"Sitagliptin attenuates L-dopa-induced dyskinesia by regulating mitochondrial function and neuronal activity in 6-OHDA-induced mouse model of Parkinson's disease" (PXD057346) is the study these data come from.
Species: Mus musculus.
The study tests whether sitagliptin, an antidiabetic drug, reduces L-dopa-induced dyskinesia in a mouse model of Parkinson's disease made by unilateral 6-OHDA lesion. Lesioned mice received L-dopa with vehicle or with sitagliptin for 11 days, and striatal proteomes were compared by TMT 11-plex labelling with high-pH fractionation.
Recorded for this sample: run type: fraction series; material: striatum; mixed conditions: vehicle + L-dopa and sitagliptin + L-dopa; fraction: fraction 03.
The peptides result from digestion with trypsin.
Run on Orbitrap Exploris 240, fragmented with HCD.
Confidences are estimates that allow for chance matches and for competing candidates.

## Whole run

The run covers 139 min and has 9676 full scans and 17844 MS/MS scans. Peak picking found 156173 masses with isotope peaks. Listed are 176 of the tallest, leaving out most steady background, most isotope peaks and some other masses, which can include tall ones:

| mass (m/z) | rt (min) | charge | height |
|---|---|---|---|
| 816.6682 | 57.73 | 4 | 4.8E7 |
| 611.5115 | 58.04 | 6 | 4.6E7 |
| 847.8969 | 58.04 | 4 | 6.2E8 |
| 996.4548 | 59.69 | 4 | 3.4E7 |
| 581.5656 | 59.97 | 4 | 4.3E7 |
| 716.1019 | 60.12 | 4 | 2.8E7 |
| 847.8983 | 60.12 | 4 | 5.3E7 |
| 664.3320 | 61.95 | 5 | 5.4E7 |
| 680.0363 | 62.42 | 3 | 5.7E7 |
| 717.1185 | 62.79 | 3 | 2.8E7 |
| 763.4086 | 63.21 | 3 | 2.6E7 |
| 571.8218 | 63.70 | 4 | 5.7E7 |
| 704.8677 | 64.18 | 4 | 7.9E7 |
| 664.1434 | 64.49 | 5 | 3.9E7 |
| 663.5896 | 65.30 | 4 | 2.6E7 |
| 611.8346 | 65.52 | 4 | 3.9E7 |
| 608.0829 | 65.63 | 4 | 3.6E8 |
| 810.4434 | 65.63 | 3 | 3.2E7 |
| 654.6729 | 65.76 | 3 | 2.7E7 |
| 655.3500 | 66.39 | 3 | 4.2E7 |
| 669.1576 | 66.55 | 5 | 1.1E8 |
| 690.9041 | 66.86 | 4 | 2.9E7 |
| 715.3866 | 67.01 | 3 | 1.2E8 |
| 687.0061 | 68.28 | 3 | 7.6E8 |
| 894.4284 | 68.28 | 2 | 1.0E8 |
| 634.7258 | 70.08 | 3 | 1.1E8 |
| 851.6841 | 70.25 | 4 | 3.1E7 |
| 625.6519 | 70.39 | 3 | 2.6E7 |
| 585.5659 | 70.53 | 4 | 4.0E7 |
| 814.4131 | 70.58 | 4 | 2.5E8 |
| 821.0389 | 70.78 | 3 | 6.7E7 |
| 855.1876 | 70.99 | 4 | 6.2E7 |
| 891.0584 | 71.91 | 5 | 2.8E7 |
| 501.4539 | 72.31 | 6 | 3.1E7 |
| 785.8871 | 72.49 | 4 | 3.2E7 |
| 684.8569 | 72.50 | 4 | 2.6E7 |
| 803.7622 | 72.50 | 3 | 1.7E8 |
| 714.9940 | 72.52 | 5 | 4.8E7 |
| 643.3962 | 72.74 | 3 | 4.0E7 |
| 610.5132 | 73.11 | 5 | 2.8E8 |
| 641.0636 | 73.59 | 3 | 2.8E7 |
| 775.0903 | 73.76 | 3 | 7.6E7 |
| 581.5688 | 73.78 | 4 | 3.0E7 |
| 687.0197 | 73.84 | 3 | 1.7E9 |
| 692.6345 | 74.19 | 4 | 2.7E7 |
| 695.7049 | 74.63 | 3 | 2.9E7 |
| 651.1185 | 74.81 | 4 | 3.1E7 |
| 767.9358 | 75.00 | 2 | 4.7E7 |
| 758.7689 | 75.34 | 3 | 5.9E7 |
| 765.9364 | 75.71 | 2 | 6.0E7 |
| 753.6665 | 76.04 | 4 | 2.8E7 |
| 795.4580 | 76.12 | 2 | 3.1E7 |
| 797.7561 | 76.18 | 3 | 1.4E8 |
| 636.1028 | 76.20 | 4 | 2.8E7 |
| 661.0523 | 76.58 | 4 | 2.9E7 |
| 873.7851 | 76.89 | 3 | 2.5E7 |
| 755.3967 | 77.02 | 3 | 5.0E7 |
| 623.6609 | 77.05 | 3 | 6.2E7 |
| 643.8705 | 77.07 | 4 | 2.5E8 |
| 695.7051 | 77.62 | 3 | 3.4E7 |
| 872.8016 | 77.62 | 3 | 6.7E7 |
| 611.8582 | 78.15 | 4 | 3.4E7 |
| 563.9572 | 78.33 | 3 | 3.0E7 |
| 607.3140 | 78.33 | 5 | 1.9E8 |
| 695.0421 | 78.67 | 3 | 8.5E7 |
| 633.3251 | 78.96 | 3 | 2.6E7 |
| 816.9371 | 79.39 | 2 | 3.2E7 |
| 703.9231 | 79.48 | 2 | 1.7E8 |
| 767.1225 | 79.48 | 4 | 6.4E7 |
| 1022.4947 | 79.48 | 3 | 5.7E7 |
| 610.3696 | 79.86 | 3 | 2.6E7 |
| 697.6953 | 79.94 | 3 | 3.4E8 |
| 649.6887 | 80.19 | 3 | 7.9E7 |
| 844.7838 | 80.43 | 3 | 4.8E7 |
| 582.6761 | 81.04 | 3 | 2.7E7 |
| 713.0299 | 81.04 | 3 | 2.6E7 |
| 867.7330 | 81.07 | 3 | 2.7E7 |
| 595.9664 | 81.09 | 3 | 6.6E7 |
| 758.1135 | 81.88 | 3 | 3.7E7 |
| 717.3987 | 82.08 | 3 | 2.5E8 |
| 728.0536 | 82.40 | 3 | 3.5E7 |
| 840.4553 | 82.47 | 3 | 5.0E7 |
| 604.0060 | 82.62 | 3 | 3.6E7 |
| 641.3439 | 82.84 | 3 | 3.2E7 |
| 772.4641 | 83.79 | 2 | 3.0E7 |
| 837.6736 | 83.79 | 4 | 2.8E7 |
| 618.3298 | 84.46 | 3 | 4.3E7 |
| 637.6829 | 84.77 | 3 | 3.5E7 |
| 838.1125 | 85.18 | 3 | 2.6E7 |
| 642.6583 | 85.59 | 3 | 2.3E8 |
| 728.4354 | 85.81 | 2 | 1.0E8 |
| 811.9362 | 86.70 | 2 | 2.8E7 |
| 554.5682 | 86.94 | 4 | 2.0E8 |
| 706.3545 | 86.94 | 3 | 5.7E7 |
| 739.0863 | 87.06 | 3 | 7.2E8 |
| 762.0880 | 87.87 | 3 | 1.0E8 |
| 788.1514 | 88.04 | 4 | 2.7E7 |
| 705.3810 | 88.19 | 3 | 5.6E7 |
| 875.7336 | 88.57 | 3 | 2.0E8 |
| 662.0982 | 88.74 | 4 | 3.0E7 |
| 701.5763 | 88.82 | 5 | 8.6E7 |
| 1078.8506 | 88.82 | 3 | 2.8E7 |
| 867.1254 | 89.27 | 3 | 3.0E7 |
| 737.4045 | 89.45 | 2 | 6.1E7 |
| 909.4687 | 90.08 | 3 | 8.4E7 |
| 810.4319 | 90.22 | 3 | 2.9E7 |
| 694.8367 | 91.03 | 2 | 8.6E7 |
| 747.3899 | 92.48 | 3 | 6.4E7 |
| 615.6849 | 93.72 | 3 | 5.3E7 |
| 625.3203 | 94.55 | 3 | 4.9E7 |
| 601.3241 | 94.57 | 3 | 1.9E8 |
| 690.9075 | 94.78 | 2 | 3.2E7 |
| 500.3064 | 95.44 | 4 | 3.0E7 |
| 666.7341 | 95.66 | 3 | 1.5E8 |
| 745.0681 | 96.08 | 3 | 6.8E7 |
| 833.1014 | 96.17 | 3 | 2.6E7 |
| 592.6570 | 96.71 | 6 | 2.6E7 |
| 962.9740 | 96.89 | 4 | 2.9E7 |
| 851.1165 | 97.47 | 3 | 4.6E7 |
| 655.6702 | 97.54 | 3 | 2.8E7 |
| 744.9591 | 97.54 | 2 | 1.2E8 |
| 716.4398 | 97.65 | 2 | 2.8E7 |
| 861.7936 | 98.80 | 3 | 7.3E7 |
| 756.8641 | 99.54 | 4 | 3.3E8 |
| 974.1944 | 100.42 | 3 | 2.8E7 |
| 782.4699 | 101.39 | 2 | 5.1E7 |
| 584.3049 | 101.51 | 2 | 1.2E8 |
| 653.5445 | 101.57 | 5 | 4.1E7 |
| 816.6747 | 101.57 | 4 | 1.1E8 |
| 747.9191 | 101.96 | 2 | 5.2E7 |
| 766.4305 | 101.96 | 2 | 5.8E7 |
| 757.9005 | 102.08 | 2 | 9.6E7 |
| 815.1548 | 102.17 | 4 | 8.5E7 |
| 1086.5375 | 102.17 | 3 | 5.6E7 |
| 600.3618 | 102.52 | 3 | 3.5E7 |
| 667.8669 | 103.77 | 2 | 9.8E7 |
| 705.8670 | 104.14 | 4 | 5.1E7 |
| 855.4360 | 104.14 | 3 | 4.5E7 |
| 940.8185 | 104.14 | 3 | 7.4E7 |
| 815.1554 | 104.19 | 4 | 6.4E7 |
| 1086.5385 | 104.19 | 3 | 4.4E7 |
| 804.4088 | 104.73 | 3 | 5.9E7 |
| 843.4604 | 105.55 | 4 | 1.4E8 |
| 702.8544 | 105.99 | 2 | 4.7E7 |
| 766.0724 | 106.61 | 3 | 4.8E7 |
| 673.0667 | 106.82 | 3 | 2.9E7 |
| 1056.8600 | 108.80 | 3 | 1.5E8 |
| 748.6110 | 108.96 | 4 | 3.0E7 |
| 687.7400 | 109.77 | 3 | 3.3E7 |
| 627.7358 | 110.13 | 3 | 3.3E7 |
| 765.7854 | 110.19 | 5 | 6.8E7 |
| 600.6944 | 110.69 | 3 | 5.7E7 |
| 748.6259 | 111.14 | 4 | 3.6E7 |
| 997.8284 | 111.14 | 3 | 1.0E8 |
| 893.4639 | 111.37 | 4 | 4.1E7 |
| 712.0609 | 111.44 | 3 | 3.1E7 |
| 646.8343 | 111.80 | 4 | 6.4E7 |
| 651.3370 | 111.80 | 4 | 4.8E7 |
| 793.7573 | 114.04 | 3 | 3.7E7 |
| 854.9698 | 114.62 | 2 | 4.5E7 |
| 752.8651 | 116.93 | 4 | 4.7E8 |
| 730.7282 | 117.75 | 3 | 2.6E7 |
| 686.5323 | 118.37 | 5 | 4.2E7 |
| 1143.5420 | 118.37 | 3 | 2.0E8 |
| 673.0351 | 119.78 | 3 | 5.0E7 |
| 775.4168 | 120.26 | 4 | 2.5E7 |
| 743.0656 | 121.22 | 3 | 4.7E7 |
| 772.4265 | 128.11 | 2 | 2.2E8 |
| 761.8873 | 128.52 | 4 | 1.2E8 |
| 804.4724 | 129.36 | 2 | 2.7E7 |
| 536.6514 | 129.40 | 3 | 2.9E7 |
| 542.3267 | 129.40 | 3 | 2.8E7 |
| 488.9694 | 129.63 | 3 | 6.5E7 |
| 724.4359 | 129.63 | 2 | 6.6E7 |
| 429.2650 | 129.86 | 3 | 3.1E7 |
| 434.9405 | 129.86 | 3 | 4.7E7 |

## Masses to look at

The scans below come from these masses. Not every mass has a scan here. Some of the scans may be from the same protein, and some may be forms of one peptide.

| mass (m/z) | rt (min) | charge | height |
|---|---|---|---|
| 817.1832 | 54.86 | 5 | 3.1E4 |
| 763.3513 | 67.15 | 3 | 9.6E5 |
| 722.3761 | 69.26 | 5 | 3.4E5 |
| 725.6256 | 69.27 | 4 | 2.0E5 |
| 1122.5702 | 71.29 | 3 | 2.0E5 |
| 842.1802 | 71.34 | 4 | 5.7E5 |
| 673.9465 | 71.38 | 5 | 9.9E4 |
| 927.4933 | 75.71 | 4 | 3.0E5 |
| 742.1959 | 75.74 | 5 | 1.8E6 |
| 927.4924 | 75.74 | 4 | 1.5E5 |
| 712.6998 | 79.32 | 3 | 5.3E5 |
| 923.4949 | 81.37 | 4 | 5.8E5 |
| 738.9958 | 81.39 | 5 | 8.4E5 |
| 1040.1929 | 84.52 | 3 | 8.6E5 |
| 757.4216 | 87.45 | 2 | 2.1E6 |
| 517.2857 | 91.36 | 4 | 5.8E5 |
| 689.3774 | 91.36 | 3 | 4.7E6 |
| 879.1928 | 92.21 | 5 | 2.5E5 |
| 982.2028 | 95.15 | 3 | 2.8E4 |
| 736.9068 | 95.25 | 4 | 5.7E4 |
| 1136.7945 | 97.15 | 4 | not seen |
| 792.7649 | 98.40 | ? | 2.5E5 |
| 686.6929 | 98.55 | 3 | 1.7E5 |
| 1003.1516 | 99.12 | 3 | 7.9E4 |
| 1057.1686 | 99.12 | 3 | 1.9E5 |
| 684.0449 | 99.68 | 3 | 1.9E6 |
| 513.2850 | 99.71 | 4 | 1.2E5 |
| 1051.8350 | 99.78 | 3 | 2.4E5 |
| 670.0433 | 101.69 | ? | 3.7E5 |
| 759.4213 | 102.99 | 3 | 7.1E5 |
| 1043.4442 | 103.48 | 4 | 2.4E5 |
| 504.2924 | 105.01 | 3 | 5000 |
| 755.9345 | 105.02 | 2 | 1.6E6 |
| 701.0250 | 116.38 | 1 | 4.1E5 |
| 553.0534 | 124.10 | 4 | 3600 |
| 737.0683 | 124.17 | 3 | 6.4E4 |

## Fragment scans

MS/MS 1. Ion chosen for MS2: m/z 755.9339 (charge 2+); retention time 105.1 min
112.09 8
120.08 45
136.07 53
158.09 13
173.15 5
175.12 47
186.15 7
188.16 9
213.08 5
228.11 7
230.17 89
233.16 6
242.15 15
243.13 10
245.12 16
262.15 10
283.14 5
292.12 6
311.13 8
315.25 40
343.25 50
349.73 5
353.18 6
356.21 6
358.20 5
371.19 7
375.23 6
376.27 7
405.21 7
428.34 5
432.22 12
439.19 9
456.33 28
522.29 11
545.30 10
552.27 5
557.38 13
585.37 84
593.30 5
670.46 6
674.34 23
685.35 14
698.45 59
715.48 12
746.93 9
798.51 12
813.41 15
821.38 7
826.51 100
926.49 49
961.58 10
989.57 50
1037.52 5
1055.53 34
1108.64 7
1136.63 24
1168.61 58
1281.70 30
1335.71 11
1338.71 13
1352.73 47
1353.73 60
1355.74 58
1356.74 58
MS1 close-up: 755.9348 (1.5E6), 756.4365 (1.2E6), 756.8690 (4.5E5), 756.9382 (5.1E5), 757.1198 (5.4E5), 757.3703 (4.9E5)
Peptide: [TMT6plex]-LLELQYFISR
Est. probability: 99%
Protein: Golgi apparatus protein 1 (Glg1, Q61543)
Fragment annotation:
R-NH3 immonium: 112.09
F immonium: 120.08
Y immonium: 136.07
y1-NH3: 158.09
y1: 175.12
tag ion: 230.17
internal-LQ: 242.15
internal-LE: 243.13
y2-NH3: 245.12
y2: 262.15
internal-YF-CO: 283.14
internal-QY: 292.12
internal-YF: 311.13
a1: 315.25
b1: 343.25
internal-ELQ-H2O: 353.18
internal-LEL: 356.21
y3-NH3: 358.20
internal-ELQ: 371.19
y3: 375.23
internal-LQY: 405.21
a2: 428.34
internal-QYF: 439.19
b2: 456.33
y4: 522.29
internal-LQYF: 552.27
a3: 557.38
b3: 585.37
a4: 670.46
y5: 685.35
b4: 698.45
parent-H2O^2: 746.93
a5: 798.51
y6: 813.41
b5: 826.51
y7: 926.49
a6: 961.58
b6: 989.57
y8-H2O: 1037.52
y8: 1055.53
a7: 1108.64
b7: 1136.63
y9: 1168.61

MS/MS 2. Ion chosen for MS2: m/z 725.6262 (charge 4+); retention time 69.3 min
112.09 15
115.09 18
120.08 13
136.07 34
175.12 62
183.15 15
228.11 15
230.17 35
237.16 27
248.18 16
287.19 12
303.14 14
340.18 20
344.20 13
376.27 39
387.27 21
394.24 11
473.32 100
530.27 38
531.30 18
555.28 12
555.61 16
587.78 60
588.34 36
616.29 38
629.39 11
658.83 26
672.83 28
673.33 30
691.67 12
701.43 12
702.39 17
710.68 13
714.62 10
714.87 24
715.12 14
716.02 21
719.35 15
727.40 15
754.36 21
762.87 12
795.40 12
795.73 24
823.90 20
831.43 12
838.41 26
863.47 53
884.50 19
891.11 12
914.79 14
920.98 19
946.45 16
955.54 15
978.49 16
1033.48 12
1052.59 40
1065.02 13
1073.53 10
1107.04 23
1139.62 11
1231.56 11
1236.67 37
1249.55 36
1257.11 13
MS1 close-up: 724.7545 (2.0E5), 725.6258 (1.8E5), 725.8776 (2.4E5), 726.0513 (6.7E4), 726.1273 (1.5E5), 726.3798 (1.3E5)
Peptide: [TMT6plex]-GPFRGAEDDGIYRPSPAGTPLELVR
Est. probability: 99%
Protein: Striated muscle-specific serine/threonine-protein kinase (Speg, Q62407)
Fragment annotation:
R-NH3 immonium: 112.09
F immonium: 120.08
Y immonium: 136.07
y1: 175.12
tag ion: 230.17
b1: 287.19
internal-PLE: 340.18
b4^2: 344.20
y3: 387.27
b8^2: 530.27
b3: 531.30
b13^3: 555.28
b13^3 M+1: 555.61
b9^2: 587.78
b10^2: 616.29
y5: 629.39
b11^2: 672.83
b11^2 M+1: 673.33
b18^3: 691.67
b5-NH3: 727.40
b12^2: 754.36
b21^3: 795.40
b21^3 M+1: 795.73
b13-NH3^2: 823.90
b22^3: 838.41
y16^2: 863.47
y8: 884.50
y17^2: 920.98
y9: 955.54
y18^2: 978.49
y10: 1052.59
y21^2: 1107.04
y11: 1139.62
b10: 1231.56
y12: 1236.67
b22^2: 1257.11

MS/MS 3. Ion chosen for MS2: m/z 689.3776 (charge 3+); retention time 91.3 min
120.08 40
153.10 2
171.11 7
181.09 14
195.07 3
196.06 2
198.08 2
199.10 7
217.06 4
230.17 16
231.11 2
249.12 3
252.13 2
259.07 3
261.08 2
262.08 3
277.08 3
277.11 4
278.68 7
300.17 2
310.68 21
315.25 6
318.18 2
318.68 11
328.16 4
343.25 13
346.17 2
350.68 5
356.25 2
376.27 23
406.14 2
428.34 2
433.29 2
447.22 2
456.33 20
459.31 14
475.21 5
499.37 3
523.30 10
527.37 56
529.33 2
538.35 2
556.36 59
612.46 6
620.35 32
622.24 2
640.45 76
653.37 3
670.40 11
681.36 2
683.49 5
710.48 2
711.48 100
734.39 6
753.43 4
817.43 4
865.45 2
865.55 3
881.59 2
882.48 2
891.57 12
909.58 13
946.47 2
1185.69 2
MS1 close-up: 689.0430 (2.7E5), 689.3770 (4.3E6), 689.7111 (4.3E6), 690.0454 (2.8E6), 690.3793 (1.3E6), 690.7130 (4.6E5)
Peptide: [TMT6plex]-ILALAPTFEM[Oxidation]NPM[Oxidation]K[TMT6plex]
Est. probability: 99%
Protein: Contactin-1 (Cntn1, P12960)
Fragment annotation:
F immonium: 120.08
internal-PT-CO: 171.11
internal-PT-H2O: 181.09
internal-PT: 199.10
tag ion: 230.17
internal-TF-H2O: 231.11
internal-TF: 249.12
internal-EM[Oxidation]-H2O: 259.07
internal-M[Oxidation]N: 262.08
internal-EM[Oxidation]: 277.08
internal-FE: 277.11
y3-CH4SO^2: 278.68
y3^2: 310.68
a1: 315.25
internal-PTF-H2O: 328.16
b1: 343.25
internal-PTF: 346.17
y1: 376.27
a2: 428.34
b2: 456.33
y2-CH4SO: 459.31
internal-PTFE: 475.21
a3: 499.37
y2: 523.30
b3: 527.37
y3-CH4SO: 556.36
a4: 612.46
y3: 620.35
internal-PTFEM[Oxidation]: 622.24
b4: 640.45
y4-CH4SO: 670.40
a5: 683.49
b5: 711.48
y4: 734.39
y5-CH4SO: 817.43
a7: 881.59
b7-H2O: 891.57
b7: 909.58
y6-CH4SO: 946.47
b9: 1185.69

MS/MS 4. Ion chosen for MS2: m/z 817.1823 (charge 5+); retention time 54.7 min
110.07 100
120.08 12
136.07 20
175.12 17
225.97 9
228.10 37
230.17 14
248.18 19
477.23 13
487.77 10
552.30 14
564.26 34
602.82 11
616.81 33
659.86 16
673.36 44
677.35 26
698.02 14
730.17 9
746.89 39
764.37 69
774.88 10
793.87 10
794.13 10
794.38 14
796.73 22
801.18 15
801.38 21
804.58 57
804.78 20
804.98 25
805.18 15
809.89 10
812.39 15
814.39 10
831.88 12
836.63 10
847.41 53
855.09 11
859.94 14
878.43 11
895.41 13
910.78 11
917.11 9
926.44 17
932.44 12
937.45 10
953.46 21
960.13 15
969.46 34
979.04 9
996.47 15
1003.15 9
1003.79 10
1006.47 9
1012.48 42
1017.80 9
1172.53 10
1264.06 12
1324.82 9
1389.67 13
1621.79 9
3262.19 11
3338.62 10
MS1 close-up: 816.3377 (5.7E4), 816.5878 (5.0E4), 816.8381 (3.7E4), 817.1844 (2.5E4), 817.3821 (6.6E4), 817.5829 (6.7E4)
Peptide: [TMT6plex]-EK[TMT6plex]EEEELFPESERPEM[Oxidation]LSEQEHMSISGSSAR
Est. probability: 85%
Protein: Poly(U)-binding-splicing factor PUF60 (Puf60, Q3UEB3)
Fragment annotation:
H immonium: 110.07
F immonium: 120.08
y1: 175.12
tag ion: 230.17
y5: 477.23
b4^2: 487.77
b5^2: 552.30
y6: 564.26
b6^2: 616.81
b7^2: 673.36
y7: 677.35
b8^2: 746.89
y8: 764.37
b10^2: 859.94
y9: 895.41

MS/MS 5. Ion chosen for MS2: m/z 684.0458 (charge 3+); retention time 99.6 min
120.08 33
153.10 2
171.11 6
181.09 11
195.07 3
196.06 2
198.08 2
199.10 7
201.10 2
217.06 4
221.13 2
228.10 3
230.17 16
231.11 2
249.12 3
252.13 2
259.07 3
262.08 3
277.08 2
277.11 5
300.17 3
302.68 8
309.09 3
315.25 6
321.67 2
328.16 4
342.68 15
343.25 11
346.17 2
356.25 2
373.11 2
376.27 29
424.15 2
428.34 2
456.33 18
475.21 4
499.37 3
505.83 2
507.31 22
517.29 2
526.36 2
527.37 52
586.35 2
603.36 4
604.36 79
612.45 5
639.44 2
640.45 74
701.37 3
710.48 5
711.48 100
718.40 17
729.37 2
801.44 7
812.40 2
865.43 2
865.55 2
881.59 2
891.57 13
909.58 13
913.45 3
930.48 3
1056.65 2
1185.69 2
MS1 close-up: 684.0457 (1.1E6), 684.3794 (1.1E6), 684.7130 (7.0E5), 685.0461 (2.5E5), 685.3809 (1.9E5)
Compared with scan 3, the neutral mass is about 16.00 Da lighter. Recurring here: scan 3's b1, b2, b3, b4, b5, b7, b9 and y1. Moved by the same mass, divided by the ion's charge: scan 3's y2 to 507.31, y3 to 604.36, y3^2 to 302.68, y4 to 718.40.
Peptide: [TMT6plex]-ILALAPTFEM[Oxidation]NPMK[TMT6plex]
Est. probability: 99%
Protein: Contactin-1 (Cntn1, P12960)
Fragment annotation:
F immonium: 120.08
internal-PT-CO: 171.11
internal-PT-H2O: 181.09
internal-PT: 199.10
internal-TF-CO: 221.13
tag ion: 230.17
internal-TF-H2O: 231.11
internal-TF: 249.12
internal-EM[Oxidation]-H2O: 259.07
internal-M[Oxidation]N: 262.08
internal-EM[Oxidation]: 277.08
internal-FE: 277.11
y3^2: 302.68
a1: 315.25
internal-PTF-H2O: 328.16
b1: 343.25
internal-PTF: 346.17
y1: 376.27
internal-FEM[Oxidation]: 424.15
a2: 428.34
b2: 456.33
internal-PTFE: 475.21
a3: 499.37
y2: 507.31
b3: 527.37
y3-H2O: 586.35
y3: 604.36
a4: 612.45
b4: 640.45
y4-NH3: 701.37
b5: 711.48
y4: 718.40
y5-CH4SO: 801.44
y5: 865.43
a7: 881.59
b7-H2O: 891.57
b7: 909.58
y6-CH4SO: 930.48
b8: 1056.65
b9: 1185.69

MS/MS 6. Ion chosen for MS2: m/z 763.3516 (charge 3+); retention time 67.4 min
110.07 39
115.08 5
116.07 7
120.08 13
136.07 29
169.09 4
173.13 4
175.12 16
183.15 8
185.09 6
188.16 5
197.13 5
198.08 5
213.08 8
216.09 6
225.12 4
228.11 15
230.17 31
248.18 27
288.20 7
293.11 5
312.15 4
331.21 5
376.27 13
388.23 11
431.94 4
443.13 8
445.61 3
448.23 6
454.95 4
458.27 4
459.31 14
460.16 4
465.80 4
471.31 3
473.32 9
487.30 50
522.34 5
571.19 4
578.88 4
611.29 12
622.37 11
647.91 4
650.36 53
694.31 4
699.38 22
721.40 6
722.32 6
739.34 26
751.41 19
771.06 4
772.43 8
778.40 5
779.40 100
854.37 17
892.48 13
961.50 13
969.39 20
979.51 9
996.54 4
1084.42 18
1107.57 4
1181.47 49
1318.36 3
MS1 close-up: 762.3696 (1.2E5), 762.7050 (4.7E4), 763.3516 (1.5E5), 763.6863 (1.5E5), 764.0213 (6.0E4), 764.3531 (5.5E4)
Peptide: [TMT6plex]-TGVYELSQPDDDQYC[Carbamidomethyl]LR
Est. probability: 99%
Protein: Striated muscle-specific serine/threonine-protein kinase (Speg, Q62407)
Fragment annotation:
Y immonium: 136.07
y1: 175.12
internal-PD-CO: 185.09
internal-SQ-H2O: 198.08
internal-PD: 213.08
internal-SQ: 216.09
tag ion: 230.17
y2: 288.20
internal-YE: 293.11
b1: 331.21
b2: 388.23
internal-PDDD: 443.13
y3: 448.23
a3: 459.31
b3: 487.30
internal-PDDDQ: 571.19
y4: 611.29
a4: 622.37
b4: 650.36
y5-NH3: 722.32
y5: 739.34
a5: 751.41
b5: 779.40
y6: 854.37
b6: 892.48
b7-H2O: 961.50
y7: 969.39
b7: 979.51
y8: 1084.42
b8: 1107.57
y9: 1181.47

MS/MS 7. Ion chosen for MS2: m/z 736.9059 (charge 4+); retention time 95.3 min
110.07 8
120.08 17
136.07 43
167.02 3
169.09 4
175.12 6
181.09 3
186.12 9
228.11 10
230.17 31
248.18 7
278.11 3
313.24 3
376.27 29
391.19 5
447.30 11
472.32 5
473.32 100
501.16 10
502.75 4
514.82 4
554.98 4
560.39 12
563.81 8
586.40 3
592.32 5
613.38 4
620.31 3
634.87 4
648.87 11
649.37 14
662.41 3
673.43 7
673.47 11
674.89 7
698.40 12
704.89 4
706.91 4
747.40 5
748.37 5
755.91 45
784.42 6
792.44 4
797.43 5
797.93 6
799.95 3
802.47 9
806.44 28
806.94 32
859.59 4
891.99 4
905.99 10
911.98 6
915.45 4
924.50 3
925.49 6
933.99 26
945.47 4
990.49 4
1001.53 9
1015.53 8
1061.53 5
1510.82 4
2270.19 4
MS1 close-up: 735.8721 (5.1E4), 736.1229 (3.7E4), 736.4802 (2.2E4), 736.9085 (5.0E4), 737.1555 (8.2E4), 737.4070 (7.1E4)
Peptide: [TMT6plex]-AALQERLDGLVDTPTGYIESLPK[TMT6plex]
Est. probability: 99%
Protein: Nucleosome assembly protein 1-like 1 (Nap1l1, P28656)
Fragment annotation:
Y immonium: 136.07
tag ion: 230.17
y1: 376.27
y2: 473.32
b8^2: 563.81
y3: 586.40
b9^2: 592.32
b4: 613.38
b10^2: 648.87
b10^2 M+1: 649.37
y4: 673.43
b11^2: 698.40
b12-NH3^2: 747.40
b12^2: 755.91
b13-H2O^2: 797.43
b13-NH3^2: 797.93
y5: 802.47
b13^2: 806.44
b13^2 M+1: 806.94
b16-NH3^2: 925.49
b16^2: 933.99
b17^2: 1015.53
b12: 1510.82

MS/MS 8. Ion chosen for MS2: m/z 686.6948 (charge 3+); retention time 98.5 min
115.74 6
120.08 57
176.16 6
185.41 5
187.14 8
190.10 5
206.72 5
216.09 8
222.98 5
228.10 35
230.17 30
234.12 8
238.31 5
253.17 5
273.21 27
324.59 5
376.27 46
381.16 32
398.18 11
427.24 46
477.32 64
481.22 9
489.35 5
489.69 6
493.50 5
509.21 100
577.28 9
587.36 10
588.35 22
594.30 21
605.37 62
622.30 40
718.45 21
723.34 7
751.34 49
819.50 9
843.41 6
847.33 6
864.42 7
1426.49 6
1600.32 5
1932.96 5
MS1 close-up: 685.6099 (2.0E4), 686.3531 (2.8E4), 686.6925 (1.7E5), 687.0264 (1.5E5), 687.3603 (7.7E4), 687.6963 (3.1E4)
Peptide: [TMT6plex]-C[Trioxidation]QLEINFNTLQTK[TMT6plex]
Est. probability: 90%
Protein: Alpha-actinin-1 (Actn1, Q7TPR4) (or a close relative)
Fragment annotation:
F immonium: 120.08
internal-NT: 216.09
tag ion: 230.17
y1: 376.27
b1: 381.16
y2: 477.32
a2: 481.22
b2: 509.21
y3-H2O: 587.36
y3-NH3: 588.35
a3: 594.30
y3: 605.37
b3: 622.30
y4: 718.45
a4: 723.34
b4: 751.34
y5: 819.50
b5: 864.42

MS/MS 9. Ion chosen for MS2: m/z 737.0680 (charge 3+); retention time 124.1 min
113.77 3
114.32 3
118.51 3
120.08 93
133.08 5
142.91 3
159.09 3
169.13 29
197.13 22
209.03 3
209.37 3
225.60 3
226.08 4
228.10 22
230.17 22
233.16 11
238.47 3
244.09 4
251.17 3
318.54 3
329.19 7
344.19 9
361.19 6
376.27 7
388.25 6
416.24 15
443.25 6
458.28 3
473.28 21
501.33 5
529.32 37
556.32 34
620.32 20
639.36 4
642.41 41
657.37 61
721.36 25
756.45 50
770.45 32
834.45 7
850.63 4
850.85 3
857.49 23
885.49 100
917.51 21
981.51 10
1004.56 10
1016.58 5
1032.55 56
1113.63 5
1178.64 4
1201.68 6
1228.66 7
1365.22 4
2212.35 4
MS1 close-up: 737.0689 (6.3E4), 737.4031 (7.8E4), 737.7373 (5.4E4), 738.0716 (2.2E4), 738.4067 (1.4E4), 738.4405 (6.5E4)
Peptide: [TMT6plex]-WLLNEFPVFITM[Oxidation]D[Dehydrated]K[TMT6plex]
Est. probability: 90%
Protein: Contactin-1 (Cntn1, P12960)
Fragment annotation:
F immonium: 120.08
W immonium: 159.09
internal-PV-CO: 169.13
internal-PV: 197.13
internal-NE-H2O: 226.08
tag ion: 230.17
internal-NE: 244.09
y4-CH4SO^2: 329.19
internal-FPV: 344.19
y4^2: 361.19
y1: 376.27
a1: 388.25
b1: 416.24
y2: 473.28
a2: 501.33
b2: 529.32
y3-CH4SO: 556.32
y3: 620.32
b3: 642.41
y4-CH4SO: 657.37
y4: 721.36
b4: 756.45
y5-CH4SO: 770.45
y5: 834.45
a5: 857.49
b5: 885.49
y6-CH4SO: 917.51
y6: 981.51
a6: 1004.56
y7-CH4SO: 1016.58
b6: 1032.55
y8-CH4SO: 1113.63
b8: 1228.66

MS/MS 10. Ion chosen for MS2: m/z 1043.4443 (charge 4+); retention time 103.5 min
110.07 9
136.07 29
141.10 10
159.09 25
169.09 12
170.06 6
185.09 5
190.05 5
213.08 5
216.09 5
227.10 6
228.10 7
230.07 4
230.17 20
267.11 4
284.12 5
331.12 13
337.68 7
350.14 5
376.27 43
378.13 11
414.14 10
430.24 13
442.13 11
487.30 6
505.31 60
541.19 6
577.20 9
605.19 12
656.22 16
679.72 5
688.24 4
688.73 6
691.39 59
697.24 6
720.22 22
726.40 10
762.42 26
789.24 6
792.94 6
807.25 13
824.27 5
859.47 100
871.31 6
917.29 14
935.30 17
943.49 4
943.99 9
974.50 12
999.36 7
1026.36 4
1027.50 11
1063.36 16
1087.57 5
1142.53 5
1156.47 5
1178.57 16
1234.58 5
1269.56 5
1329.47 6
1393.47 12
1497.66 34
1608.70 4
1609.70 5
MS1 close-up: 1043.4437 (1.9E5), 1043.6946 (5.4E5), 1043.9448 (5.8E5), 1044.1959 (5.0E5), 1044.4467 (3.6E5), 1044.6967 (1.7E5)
Peptide: [Acetyl]-M[Oxidation]DHYDSQQTNDYMQPEEDWDRDLLLDPAWEK[TMT6plex]
Est. probability: 99%
Protein: Alpha-actinin-1 (Actn1, Q7TPR4)
Fragment annotation:
H immonium: 110.07
Y immonium: 136.07
internal-PA-CO: 141.10
W immonium: 159.09
internal-PA: 169.09
internal-DP-CO: 185.09
b1: 190.05
internal-DP: 213.08
internal-SQ: 216.09
internal-PE: 227.10
internal-ND: 230.07
tag ion: 230.17
internal-DPA: 284.12
internal-DSQ: 331.12
y3-NH3^2: 337.68
y1: 376.27
b3-CH4SO: 378.13
a3: 414.14
y5^2: 430.24
b3: 442.13
y2-H2O: 487.30
y2: 505.31
b4-CH4SO: 541.19
a4: 577.20
b4: 605.19
b5-CH4SO: 656.22
b11-H2O^2: 688.24
b11-NH3^2: 688.73
y3: 691.39
b11^2: 697.24
b5: 720.22
y4: 762.42
b6-H2O: 789.24
y11^2: 792.94
b6: 807.25
y5: 859.47
b7-CH4SO: 871.31
b7-H2O: 917.29
b7: 935.30
y13^2: 943.49
y13^2 M+1: 943.99
y6: 974.50
b8-CH4SO: 999.36
b8: 1063.36
y7: 1087.57
y17^2: 1178.57
b11-CH4SO: 1329.47
b11: 1393.47

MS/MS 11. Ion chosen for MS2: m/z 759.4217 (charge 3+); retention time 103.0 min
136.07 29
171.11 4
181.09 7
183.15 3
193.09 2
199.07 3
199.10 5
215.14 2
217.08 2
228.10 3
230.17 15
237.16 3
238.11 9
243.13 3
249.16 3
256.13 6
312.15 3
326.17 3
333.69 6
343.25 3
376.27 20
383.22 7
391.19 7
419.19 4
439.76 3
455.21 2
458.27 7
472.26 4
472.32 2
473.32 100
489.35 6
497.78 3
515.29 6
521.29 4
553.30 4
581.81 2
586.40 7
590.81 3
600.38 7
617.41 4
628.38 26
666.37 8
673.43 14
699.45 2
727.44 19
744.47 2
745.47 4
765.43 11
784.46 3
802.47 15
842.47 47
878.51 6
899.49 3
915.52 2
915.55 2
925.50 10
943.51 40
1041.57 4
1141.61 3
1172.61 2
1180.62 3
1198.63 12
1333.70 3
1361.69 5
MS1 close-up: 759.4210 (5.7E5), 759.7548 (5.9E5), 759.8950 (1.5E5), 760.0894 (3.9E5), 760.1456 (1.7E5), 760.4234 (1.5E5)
Against scan 7, this peptide measures about 668.35 Da lighter. Shared peaks include scan 7's y1, y2, y3, y4 and y5. Moved by the same mass: that scan's b12 to 842.47 (b6 here).
Peptide: [TMT6plex]-LDGLVDTPTGYIESLPK[TMT6plex]
Est. probability: 99%
Protein: Nucleosome assembly protein 1-like 1 (Nap1l1, P28656)
Fragment annotation:
Y immonium: 136.07
internal-GL: 171.11
internal-TP-H2O: 181.09
internal-DT-H2O: 199.07
internal-TP: 199.10
internal-IE-CO: 215.14
internal-DT: 217.08
tag ion: 230.17
y2^2: 237.16
internal-PTG-H2O: 238.11
internal-IE: 243.13
internal-PTG: 256.13
b1: 343.25
y1: 376.27
internal-PTGY: 419.19
b2: 458.27
y2: 473.32
b3: 515.29
y3: 586.40
a4: 600.38
b4: 628.38
y4: 673.43
a5: 699.45
b5: 727.44
y5-H2O: 784.46
y5: 802.47
b6: 842.47
a7: 915.52
y6: 915.55
b7-H2O: 925.50
b7: 943.51
b9: 1141.61
b10-H2O: 1180.62
b10: 1198.63
a11: 1333.70
b11: 1361.69

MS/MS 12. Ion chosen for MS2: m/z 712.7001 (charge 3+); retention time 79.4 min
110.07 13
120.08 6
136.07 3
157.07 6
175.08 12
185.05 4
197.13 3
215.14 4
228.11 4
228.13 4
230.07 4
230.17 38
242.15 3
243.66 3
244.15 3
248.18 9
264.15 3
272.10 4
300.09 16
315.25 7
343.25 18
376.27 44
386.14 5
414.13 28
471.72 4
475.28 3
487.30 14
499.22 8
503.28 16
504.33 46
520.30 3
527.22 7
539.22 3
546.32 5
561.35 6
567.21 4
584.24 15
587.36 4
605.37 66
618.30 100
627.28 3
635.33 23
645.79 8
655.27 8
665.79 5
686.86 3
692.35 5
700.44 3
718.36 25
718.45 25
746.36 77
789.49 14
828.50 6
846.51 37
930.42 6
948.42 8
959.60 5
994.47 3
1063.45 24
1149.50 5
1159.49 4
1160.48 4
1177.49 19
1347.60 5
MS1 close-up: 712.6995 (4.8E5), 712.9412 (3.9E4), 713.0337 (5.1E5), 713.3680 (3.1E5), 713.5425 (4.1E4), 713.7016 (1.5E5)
Peptide: [TMT6plex]-IC[Carbamidomethyl]DQW[Oxidation]DNLGALTQK[TMT6plex]
Est. probability: 75%
Protein: Alpha-actinin-1 (Actn1, Q7TPR4), if the peptide is right
Fragment annotation:
internal-LT-H2O: 197.13
internal-LT: 215.14
internal-NL: 228.13
internal-DN: 230.07
tag ion: 230.17
internal-LGA: 242.15
y2-NH3^2: 244.15
a1: 315.25
b1: 343.25
y1: 376.27
a2: 475.28
y2-NH3: 487.30
b2: 503.28
y2: 504.33
y3-H2O: 587.36
y3: 605.37
b3: 618.30
y10-H2O^2: 686.86
y4-H2O: 700.44
a4: 718.36
y4: 718.45
b4: 746.36
y5: 789.49
y6-H2O: 828.50
y6: 846.51
b5-H2O: 930.42
b5: 948.42
y7: 959.60
b6: 1063.45
a7: 1149.50
b7-H2O: 1159.49
b7-H2O M+1: 1160.48
b7: 1177.49
b9: 1347.60

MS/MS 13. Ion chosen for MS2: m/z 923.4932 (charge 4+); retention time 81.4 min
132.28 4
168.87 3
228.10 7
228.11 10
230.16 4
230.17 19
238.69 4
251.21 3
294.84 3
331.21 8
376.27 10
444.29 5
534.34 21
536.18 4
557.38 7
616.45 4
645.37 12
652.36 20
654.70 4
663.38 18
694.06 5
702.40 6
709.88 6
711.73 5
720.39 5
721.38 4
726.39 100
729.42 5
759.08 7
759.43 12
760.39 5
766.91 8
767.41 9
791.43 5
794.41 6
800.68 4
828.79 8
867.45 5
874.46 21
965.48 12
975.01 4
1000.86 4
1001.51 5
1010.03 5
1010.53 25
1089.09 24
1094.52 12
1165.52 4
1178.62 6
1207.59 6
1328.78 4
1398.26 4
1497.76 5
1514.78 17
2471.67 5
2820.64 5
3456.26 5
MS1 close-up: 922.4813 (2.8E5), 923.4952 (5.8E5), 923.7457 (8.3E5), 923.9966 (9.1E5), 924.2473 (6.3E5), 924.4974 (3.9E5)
Peptide: [TMT6plex]-TILSDDWK[TMT6plex]DAK[TMT6plex]TDPPIIEGNMESAK[TMT6plex]
Est. probability: 99%
Protein: Contactin-1 (Cntn1, P12960)
Fragment annotation:
tag ion: 230.17
b1: 331.21
y1: 376.27
b2: 444.29
y3: 534.34
b3: 557.38
y4-H2O: 645.37
y4: 663.38
y16^3: 720.39
b13^3: 726.39
b5: 759.43
b9^2: 766.91
b9^2 M+1: 767.41
y5: 794.41
b16^3: 828.79
b6: 874.46
y7: 965.48
b13^2: 1089.09
y8: 1094.52
y12-NH3: 1497.76
y12: 1514.78

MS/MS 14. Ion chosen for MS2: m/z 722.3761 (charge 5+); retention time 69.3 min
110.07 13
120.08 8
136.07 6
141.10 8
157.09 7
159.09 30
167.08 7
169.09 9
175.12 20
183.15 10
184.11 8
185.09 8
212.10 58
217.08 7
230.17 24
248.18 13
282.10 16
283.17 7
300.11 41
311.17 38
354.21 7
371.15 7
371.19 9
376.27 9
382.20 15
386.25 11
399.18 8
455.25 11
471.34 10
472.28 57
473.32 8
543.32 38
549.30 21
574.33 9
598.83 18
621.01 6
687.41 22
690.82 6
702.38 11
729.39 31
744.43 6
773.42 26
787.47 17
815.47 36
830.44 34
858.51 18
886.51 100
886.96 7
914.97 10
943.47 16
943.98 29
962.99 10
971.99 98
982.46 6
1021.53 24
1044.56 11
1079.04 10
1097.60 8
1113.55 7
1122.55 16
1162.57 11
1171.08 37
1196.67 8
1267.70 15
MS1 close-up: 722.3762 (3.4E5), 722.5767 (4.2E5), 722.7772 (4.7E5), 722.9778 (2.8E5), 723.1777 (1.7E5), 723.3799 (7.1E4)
Peptide: IK[TMT6plex]TDGAAPNVAPSDVGGGGGTNRELTITWAPLSR
Est. probability: 99%
Protein: Contactin-1 (Cntn1, P12960)
Fragment annotation:
internal-AP-CO: 141.10
internal-VG: 157.09
W immonium: 159.09
internal-PS-H2O: 167.08
internal-AP: 169.09
y1: 175.12
internal-PN-CO: 184.11
internal-PS: 185.09
internal-PN: 212.10
internal-TD: 217.08
tag ion: 230.17
internal-PSD-H2O: 282.10
internal-PSD: 300.11
internal-PNV: 311.17
internal-APSD: 371.15
internal-APNV: 382.20
internal-PSDV: 399.18
y4-NH3: 455.25
b2: 471.34
y4: 472.28
y5: 543.32
b9^2: 549.30
internal-K[TMT6plex]TD: 574.33
b10^2: 598.83
b4: 687.41
y6: 729.39
b5: 744.43
a6: 787.47
b6: 815.47
y7: 830.44
a7: 858.51
b7: 886.51
y17^2: 914.97
y18^2: 943.47
y18^2 M+1: 943.98
y19-H2O^2: 962.99
y19^2: 971.99
y20^2: 1021.53
y9: 1044.56
y21^2: 1079.04
b9: 1097.60
y22-H2O^2: 1113.55
y22^2: 1122.55
y23-NH3^2: 1162.57
y23^2: 1171.08
b10: 1196.67
b11: 1267.70

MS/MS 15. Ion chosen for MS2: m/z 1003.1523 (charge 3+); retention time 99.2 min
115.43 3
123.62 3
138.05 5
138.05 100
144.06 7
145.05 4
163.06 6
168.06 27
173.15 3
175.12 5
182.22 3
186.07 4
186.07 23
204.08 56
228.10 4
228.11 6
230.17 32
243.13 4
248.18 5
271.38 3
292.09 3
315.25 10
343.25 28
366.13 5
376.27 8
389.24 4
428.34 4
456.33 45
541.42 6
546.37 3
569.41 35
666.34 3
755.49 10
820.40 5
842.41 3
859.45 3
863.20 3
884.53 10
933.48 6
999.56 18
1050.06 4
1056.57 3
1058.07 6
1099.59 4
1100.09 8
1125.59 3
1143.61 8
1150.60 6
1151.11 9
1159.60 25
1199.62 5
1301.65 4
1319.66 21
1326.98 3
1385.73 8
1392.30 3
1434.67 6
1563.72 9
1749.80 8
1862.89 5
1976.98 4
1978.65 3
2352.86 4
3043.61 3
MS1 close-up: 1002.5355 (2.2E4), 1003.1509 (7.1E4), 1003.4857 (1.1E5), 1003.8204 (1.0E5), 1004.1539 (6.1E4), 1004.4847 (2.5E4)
Peptide: [TMT6plex]-ILIWEDGSLEINNITR carrying about 892 Da of N-glycan of unsettled composition
Est. probability: 90%
Protein: Contactin-1 (Cntn1, P12960)
Fragment annotation:
ox HexNAc fragment: 138.05
ox HexNAc fragment: 144.06
ox HexNAc-2H2O: 168.06
y1: 175.12
ox HexNAc-H2O: 186.07
ox HexNAc: 204.08
tag ion: 230.17
internal-LE: 243.13
a1: 315.25
b1: 343.25
ox HexHexNAc: 366.13
y3: 389.24
a2: 428.34
b2: 456.33
a3: 541.42
b3: 569.41
b4: 755.49
b5: 884.53
b6: 999.56
b7: 1056.57
Y0^2: 1058.07
b8-H2O: 1125.59
b8: 1143.61
Y1^2: 1159.60
b10: 1385.73

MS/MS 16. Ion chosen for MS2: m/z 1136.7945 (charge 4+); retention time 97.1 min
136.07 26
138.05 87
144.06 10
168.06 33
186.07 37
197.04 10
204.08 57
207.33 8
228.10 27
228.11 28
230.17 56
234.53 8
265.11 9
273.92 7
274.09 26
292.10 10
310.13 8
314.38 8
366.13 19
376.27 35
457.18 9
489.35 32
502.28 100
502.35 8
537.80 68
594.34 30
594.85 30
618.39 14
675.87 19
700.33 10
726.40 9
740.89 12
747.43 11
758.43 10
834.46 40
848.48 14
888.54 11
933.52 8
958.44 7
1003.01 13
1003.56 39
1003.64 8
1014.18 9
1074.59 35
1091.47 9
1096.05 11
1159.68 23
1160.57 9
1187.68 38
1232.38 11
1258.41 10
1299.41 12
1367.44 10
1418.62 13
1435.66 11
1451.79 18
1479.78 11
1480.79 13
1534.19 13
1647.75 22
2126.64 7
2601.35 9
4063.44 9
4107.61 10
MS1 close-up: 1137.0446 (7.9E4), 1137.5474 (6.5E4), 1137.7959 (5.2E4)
Peptide: [TMT6plex]-RFEIIN[Deamidated]AIYEPTEEEC[Carbamidomethyl]EWK[TMT6plex]PDEEDEVSEELK[TMT6plex]
Est. probability: 99%
Protein: Nucleosome assembly protein 1-like 1 (Nap1l1, P28656)
Fragment annotation:
Y immonium: 136.07
tag ion: 230.17
y1: 376.27
internal-EPTE: 457.18
y2: 489.35
b6^2: 502.28
b7^2: 537.80
b8^2: 594.34
b8^2 M+1: 594.85
y3: 618.39
b9^2: 675.87
y4: 747.43
b4-NH3: 758.43
y5: 834.46
b5: 888.54
y6: 933.52
y13^2: 1003.01
b6: 1003.56
b7: 1074.59
y14^2: 1096.05
a8: 1159.68
y15^2: 1160.57
b8: 1187.68
a10: 1451.79
b10: 1479.78
b10 M+1: 1480.79
y12: 1647.75

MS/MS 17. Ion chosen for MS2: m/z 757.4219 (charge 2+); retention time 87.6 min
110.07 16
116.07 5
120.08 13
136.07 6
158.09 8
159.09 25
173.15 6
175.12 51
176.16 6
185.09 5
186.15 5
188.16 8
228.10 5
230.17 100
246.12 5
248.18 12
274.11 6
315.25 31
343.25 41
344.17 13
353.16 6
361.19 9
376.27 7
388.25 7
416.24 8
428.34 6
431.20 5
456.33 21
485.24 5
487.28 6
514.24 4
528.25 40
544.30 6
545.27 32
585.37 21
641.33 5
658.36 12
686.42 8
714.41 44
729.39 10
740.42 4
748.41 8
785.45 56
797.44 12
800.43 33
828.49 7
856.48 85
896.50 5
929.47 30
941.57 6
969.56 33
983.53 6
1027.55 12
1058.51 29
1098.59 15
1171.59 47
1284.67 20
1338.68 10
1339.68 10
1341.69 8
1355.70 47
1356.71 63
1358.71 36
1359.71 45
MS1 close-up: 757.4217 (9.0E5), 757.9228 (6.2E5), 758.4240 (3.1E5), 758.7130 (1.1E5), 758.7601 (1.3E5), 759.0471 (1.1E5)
Peptide: [TMT6plex]-LLEEAALPSWR
Est. probability: 99%
Protein: Rab effector MyRIP (Myrip, Q8K3I4)
Fragment annotation:
y1-NH3: 158.09
W immonium: 159.09
y1: 175.12
internal-PS: 185.09
tag ion: 230.17
internal-SW-CO: 246.12
internal-SW: 274.11
a1: 315.25
b1: 343.25
y2-NH3: 344.17
y2: 361.19
a2: 428.34
y3-NH3: 431.20
b2: 456.33
y4-NH3: 528.25
y4: 545.27
b3: 585.37
y5-NH3: 641.33
y5: 658.36
a4: 686.42
b4: 714.41
y6: 729.39
parent-H2O^2: 748.41
b5: 785.45
y7: 800.43
a6: 828.49
b6: 856.48
y8: 929.47
a7: 941.57
b7: 969.56
y9: 1058.51
y10: 1171.59

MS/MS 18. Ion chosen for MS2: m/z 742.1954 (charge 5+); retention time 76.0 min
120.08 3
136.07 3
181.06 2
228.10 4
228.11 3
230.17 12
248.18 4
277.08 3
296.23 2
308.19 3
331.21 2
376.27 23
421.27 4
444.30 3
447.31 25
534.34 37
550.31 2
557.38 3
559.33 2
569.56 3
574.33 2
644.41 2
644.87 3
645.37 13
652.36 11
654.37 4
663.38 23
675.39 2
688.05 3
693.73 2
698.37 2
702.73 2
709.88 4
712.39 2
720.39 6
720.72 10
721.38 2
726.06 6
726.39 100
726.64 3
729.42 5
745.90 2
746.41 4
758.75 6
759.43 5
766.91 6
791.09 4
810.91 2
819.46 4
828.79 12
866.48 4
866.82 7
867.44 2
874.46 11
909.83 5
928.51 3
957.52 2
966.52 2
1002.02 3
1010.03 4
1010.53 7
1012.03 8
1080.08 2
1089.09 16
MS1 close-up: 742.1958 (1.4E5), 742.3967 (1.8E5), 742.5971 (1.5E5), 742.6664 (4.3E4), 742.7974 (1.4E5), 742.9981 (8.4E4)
Against scan 13, the neutral mass is about 16.00 Da heavier. Shared peaks include that scan's b6, b9^2, b13^2, b13^3, b16^3, y1, y3 and y4.
Peptide: [TMT6plex]-TILSDDWK[TMT6plex]DAK[TMT6plex]TDPPIIEGNM[Oxidation]ESAK[TMT6plex]
Est. probability: 99%
Protein: Contactin-1 (Cntn1, P12960)
Fragment annotation:
tag ion: 230.17
internal-M[Oxidation]E: 277.08
internal-PPI: 308.19
b1: 331.21
y1: 376.27
internal-PPII: 421.27
b2: 444.30
y2: 447.31
y3: 534.34
internal-PPIIE: 550.31
b3: 557.38
internal-K[TMT6plex]TD: 574.33
b4: 644.41
y4-H2O: 645.37
b11^3: 654.37
y4: 663.38
b12^3: 688.05
b13^3: 726.39
y5-CH4SO: 746.41
b14^3: 758.75
b5: 759.43
b9^2: 766.91
b15^3: 791.09
b16^3: 828.79
b17^3: 866.48
b17^3 M+1: 866.82
b6: 874.46
b19^3: 928.51
b20^3: 966.52
b13-H2O^2: 1080.08
b13^2: 1089.09

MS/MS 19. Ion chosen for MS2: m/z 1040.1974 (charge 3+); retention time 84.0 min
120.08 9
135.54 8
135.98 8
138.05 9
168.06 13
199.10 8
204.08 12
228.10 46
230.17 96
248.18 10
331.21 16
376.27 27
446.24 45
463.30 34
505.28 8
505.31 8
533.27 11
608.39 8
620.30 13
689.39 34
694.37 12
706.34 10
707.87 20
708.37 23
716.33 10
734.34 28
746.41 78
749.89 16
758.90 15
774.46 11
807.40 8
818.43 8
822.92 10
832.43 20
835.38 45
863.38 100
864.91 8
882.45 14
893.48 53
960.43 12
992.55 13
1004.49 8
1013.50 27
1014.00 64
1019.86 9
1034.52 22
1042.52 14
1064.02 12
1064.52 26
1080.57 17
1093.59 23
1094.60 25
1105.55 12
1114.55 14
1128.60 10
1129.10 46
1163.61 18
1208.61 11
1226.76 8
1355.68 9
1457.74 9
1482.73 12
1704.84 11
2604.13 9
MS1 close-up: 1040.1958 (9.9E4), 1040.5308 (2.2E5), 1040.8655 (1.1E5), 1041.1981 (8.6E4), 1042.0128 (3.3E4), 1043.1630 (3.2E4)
Peptide: [TMT6plex]-TDSSNEPPK[TMT6plex]TFTFDTVFGPESK[TMT6plex]
Est. probability: 99%
Protein: Kinesin-like protein KIF3A (Kif3a, P28741)
Fragment annotation:
F immonium: 120.08
tag ion: 230.17
b1: 331.21
y1: 376.27
b2: 446.24
y2: 463.30
a3: 505.28
b3: 533.27
b4: 620.30
y4: 689.39
a5: 706.34
b9^2: 707.87
b9^2 M+1: 708.37
b5-H2O: 716.33
b5: 734.34
y5: 746.41
b11-H2O^2: 822.92
a6: 835.38
b6: 863.38
b12^2: 882.45
y6: 893.48
b7: 960.43
y7: 992.55
b14-H2O^2: 1004.49
b14^2: 1013.50
b14^2 M+1: 1014.00
parent-NH3^3: 1034.52
b15^2: 1064.02
b15^2 M+1: 1064.52
y8: 1093.59
y8 M+1: 1094.60
y16^2: 1128.60
y9: 1208.61
y10: 1355.68
y13: 1704.84

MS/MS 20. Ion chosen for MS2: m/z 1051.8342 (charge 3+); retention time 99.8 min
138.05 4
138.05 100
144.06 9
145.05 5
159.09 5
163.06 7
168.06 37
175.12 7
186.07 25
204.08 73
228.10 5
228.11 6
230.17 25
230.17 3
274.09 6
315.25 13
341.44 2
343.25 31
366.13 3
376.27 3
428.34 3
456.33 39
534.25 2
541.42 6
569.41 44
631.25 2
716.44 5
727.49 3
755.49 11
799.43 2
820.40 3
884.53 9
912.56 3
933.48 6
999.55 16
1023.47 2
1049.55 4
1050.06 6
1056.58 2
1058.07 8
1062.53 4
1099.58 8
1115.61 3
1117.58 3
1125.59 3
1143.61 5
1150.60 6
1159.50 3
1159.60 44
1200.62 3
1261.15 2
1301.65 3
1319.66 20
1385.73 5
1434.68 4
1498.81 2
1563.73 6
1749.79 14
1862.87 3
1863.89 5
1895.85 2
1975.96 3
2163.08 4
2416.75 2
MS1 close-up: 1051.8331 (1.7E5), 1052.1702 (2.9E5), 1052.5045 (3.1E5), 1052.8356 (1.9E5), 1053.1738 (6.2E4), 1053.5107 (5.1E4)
Peptide: [TMT6plex]-ILIWEDGSLEINNITR carrying about 1038 Da of N-glycan of unsettled composition
Est. probability: 90%
Protein: Contactin-1 (Cntn1, P12960)
Fragment annotation:
ox HexNAc fragment: 138.05
ox HexNAc fragment: 144.06
W immonium: 159.09
ox HexNAc-2H2O: 168.06
y1: 175.12
ox HexNAc-H2O: 186.07
ox HexNAc: 204.08
tag ion: 230.17
a1: 315.25
b1: 343.25
ox HexHexNAc: 366.13
a2: 428.34
b2: 456.33
a3: 541.42
b3: 569.41
a4: 727.49
b4: 755.49
b5: 884.53
b6: 999.55
b7: 1056.58
Y0^2: 1058.07
a8: 1115.61
b8-H2O: 1125.59
b8: 1143.61
Y1^2: 1159.60
Y2^2: 1261.15
b10: 1385.73
b11: 1498.81

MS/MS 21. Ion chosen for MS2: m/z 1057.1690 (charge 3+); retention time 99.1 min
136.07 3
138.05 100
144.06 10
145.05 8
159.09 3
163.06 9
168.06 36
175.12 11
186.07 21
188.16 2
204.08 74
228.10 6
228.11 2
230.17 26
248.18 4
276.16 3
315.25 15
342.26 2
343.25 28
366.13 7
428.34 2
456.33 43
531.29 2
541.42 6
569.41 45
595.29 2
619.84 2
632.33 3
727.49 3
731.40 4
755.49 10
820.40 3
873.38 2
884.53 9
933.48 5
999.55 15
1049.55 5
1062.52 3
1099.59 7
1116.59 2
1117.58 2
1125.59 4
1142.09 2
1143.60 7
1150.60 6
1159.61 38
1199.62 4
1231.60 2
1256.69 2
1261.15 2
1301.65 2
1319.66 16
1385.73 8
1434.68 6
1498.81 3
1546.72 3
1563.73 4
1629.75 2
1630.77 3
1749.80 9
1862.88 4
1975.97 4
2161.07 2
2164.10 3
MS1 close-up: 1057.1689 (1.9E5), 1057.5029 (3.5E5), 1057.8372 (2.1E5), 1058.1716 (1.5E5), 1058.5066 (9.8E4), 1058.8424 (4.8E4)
Peptide: [TMT6plex]-ILIWEDGSLEINNITR, glycosylated (about 1054 Da of glycan, composition uncertain)
Est. probability: 90%
Protein: Contactin-1 (Cntn1, P12960)
Fragment annotation:
ox HexNAc fragment: 138.05
ox HexNAc fragment: 144.06
W immonium: 159.09
ox HexNAc-2H2O: 168.06
y1: 175.12
ox HexNAc-H2O: 186.07
ox HexNAc: 204.08
tag ion: 230.17
y2: 276.16
a1: 315.25
b1: 343.25
ox HexHexNAc: 366.13
a2: 428.34
b2: 456.33
a3: 541.42
b3: 569.41
a4: 727.49
b4: 755.49
b5: 884.53
b6: 999.55
y10: 1116.59
b8-H2O: 1125.59
b8: 1143.60
Y1^2: 1159.61
b9: 1256.69
Y2^2: 1261.15
b10: 1385.73
b11: 1498.81

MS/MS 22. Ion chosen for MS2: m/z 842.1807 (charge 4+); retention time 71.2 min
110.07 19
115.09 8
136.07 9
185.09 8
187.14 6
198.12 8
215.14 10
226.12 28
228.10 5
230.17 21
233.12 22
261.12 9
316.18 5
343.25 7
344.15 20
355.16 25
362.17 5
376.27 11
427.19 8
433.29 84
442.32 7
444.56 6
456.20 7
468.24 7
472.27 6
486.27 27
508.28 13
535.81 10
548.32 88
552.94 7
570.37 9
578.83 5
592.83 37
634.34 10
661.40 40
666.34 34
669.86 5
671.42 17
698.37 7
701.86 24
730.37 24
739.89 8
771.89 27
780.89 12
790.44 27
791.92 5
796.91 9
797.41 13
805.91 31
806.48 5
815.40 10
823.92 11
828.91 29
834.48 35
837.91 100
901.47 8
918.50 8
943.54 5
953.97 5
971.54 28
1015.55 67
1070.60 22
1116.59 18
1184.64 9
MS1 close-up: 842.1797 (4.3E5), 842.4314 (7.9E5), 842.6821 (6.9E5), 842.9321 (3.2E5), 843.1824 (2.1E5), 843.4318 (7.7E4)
Peptide: [TMT6plex]-IVQTYHVNM[Oxidation]AGTNPYTTITPQEIN[Deamidated]GK[TMT6plex]
Est. probability: 99%
Protein: Alpha-actinin-1 (Actn1, Q7TPR4)
Fragment annotation:
H immonium: 110.07
Y immonium: 136.07
internal-TI-CO: 187.14
internal-PQ-CO: 198.12
internal-TI: 215.14
internal-PQ: 226.12
tag ion: 230.17
internal-PY-CO: 233.12
internal-PY: 261.12
internal-TTI: 316.18
b1: 343.25
internal-PYT-H2O: 344.15
internal-PQE: 355.16
internal-PYT: 362.17
y1: 376.27
y2: 433.29
b2: 442.32
internal-TPQE: 456.20
internal-PQEI: 468.24
b6^2: 486.27
y7^2: 508.28
b7^2: 535.81
y3: 548.32
b3: 570.37
b8^2: 592.83
y4: 661.40
b9^2: 666.34
b4: 671.42
b10^2: 701.86
b11^2: 730.37
b12-H2O^2: 771.89
b12^2: 780.89
y5: 790.44
a5: 806.48
b13-H2O^2: 828.91
b5: 834.48
b13^2: 837.91
y6-NH3: 901.47
y6: 918.50
a6: 943.54
b6: 971.54
y7: 1015.55
b7: 1070.60
y8: 1116.59
b8: 1184.64

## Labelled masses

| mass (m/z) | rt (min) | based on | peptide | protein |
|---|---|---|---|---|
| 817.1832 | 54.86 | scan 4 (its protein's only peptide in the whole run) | [TMT6plex]-EK[TMT6plex]EEEELFPESERPEM[Oxidation]LSEQEHMSISGSSAR | Puf60 (rests on one peptide) |
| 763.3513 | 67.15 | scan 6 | [TMT6plex]-TGVYELSQPDDDQYC[Carbamidomethyl]LR | Speg |
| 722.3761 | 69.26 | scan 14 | IK[TMT6plex]TDGAAPNVAPSDVGGGGGTNRELTITWAPLSR | Cntn1 |
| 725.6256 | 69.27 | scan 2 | [TMT6plex]-GPFRGAEDDGIYRPSPAGTPLELVR | Speg |
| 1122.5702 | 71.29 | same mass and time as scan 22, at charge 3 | [TMT6plex]-IVQTYHVNM[Oxidation]AGTNPYTTITPQEIN[Deamidated]GK[TMT6plex] | Actn1 |
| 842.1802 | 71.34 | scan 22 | [TMT6plex]-IVQTYHVNM[Oxidation]AGTNPYTTITPQEIN[Deamidated]GK[TMT6plex] | Actn1 |
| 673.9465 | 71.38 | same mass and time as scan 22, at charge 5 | [TMT6plex]-IVQTYHVNM[Oxidation]AGTNPYTTITPQEIN[Deamidated]GK[TMT6plex] | Actn1 |
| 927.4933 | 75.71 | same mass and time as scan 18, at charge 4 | [TMT6plex]-TILSDDWK[TMT6plex]DAK[TMT6plex]TDPPIIEGNM[Oxidation]ESAK[TMT6plex] | Cntn1 |
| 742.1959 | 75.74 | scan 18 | [TMT6plex]-TILSDDWK[TMT6plex]DAK[TMT6plex]TDPPIIEGNM[Oxidation]ESAK[TMT6plex] | Cntn1 |
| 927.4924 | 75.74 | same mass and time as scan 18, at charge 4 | [TMT6plex]-TILSDDWK[TMT6plex]DAK[TMT6plex]TDPPIIEGNM[Oxidation]ESAK[TMT6plex] | Cntn1 |
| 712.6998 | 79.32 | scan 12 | [TMT6plex]-IC[Carbamidomethyl]DQW[Oxidation]DNLGALTQK[TMT6plex] (uncertain) | Actn1, if the peptide is right |
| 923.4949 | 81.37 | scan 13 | [TMT6plex]-TILSDDWK[TMT6plex]DAK[TMT6plex]TDPPIIEGNMESAK[TMT6plex] | Cntn1 |
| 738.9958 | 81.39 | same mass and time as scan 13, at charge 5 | [TMT6plex]-TILSDDWK[TMT6plex]DAK[TMT6plex]TDPPIIEGNMESAK[TMT6plex] | Cntn1 |
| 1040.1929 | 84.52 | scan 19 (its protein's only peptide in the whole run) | [TMT6plex]-TDSSNEPPK[TMT6plex]TFTFDTVFGPESK[TMT6plex] | Kif3a (rests on one peptide) |
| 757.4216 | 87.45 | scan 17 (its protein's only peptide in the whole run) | [TMT6plex]-LLEEAALPSWR | Myrip (rests on one peptide) |
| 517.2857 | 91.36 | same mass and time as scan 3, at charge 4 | [TMT6plex]-ILALAPTFEM[Oxidation]NPM[Oxidation]K[TMT6plex] | Cntn1 |
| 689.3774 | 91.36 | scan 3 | [TMT6plex]-ILALAPTFEM[Oxidation]NPM[Oxidation]K[TMT6plex] | Cntn1 |
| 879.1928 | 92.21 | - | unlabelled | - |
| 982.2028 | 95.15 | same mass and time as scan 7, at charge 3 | [TMT6plex]-AALQERLDGLVDTPTGYIESLPK[TMT6plex] | Nap1l1 |
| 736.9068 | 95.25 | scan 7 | [TMT6plex]-AALQERLDGLVDTPTGYIESLPK[TMT6plex] | Nap1l1 |
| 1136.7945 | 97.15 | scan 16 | [TMT6plex]-RFEIIN[Deamidated]AIYEPTEEEC[Carbamidomethyl]EWK[TMT6plex]PDEEDEVSEELK[TMT6plex] | Nap1l1 |
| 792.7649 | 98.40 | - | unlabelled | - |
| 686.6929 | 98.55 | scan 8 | [TMT6plex]-C[Trioxidation]QLEINFNTLQTK[TMT6plex] | Actn1 (or a close relative) |
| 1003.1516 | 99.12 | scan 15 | [TMT6plex]-ILIWEDGSLEINNITR carrying about 892 Da of N-glycan of unsettled composition | Cntn1 |
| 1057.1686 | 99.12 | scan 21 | [TMT6plex]-ILIWEDGSLEINNITR, glycosylated (about 1054 Da of glycan, composition uncertain) | Cntn1 |
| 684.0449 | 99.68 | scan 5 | [TMT6plex]-ILALAPTFEM[Oxidation]NPMK[TMT6plex] | Cntn1 |
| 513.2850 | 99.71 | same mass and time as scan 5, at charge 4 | [TMT6plex]-ILALAPTFEM[Oxidation]NPMK[TMT6plex] | Cntn1 |
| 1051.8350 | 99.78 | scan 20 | [TMT6plex]-ILIWEDGSLEINNITR, glycosylated (about 1038 Da of glycan, composition uncertain) | Cntn1 |
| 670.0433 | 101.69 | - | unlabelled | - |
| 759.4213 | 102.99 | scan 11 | [TMT6plex]-LDGLVDTPTGYIESLPK[TMT6plex] | Nap1l1 |
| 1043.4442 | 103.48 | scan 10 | [Acetyl]-M[Oxidation]DHYDSQQTNDYMQPEEDWDRDLLLDPAWEK[TMT6plex] | Actn1 |
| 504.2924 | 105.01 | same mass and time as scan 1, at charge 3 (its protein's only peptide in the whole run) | [TMT6plex]-LLELQYFISR | Glg1 (rests on one peptide) |
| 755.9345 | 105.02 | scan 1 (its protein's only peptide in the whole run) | [TMT6plex]-LLELQYFISR | Glg1 (rests on one peptide) |
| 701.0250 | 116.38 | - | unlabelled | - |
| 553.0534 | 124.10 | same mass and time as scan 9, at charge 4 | [TMT6plex]-WLLNEFPVFITM[Oxidation]D[Dehydrated]K[TMT6plex] | Cntn1 |
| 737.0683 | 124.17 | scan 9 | [TMT6plex]-WLLNEFPVFITM[Oxidation]D[Dehydrated]K[TMT6plex] | Cntn1 |

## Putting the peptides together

- Scans 2 and 6: 2 peptides of Striated muscle-specific serine/threonine-protein kinase (Speg, Q62407). These scans cover residues 1439-1455 and 2365-2389 of its 3262 residues.
- Scans 3, 5, 9, 13, 14, 15, 18, 20 and 21: 5 peptides of Contactin-1 (Cntn1, P12960). These scans cover residues 172-185, 408-421, 461-476, 645-669 and 701-734 of its 1020 residues.
- Scans 7, 11 and 16: 3 peptides of Nucleosome assembly protein 1-like 1 (Nap1l1, P28656). These scans cover residues 50-72 and 117-147 of its 391 residues.
- Scans 8, 10 and 22: 3 peptides of Alpha-actinin-1 (Actn1, Q7TPR4). These scans cover residues 1-31, 332-344 and 578-603 of its 892 residues. 1 of the peptides could also come from a close relative. Scan 12 may belong here too.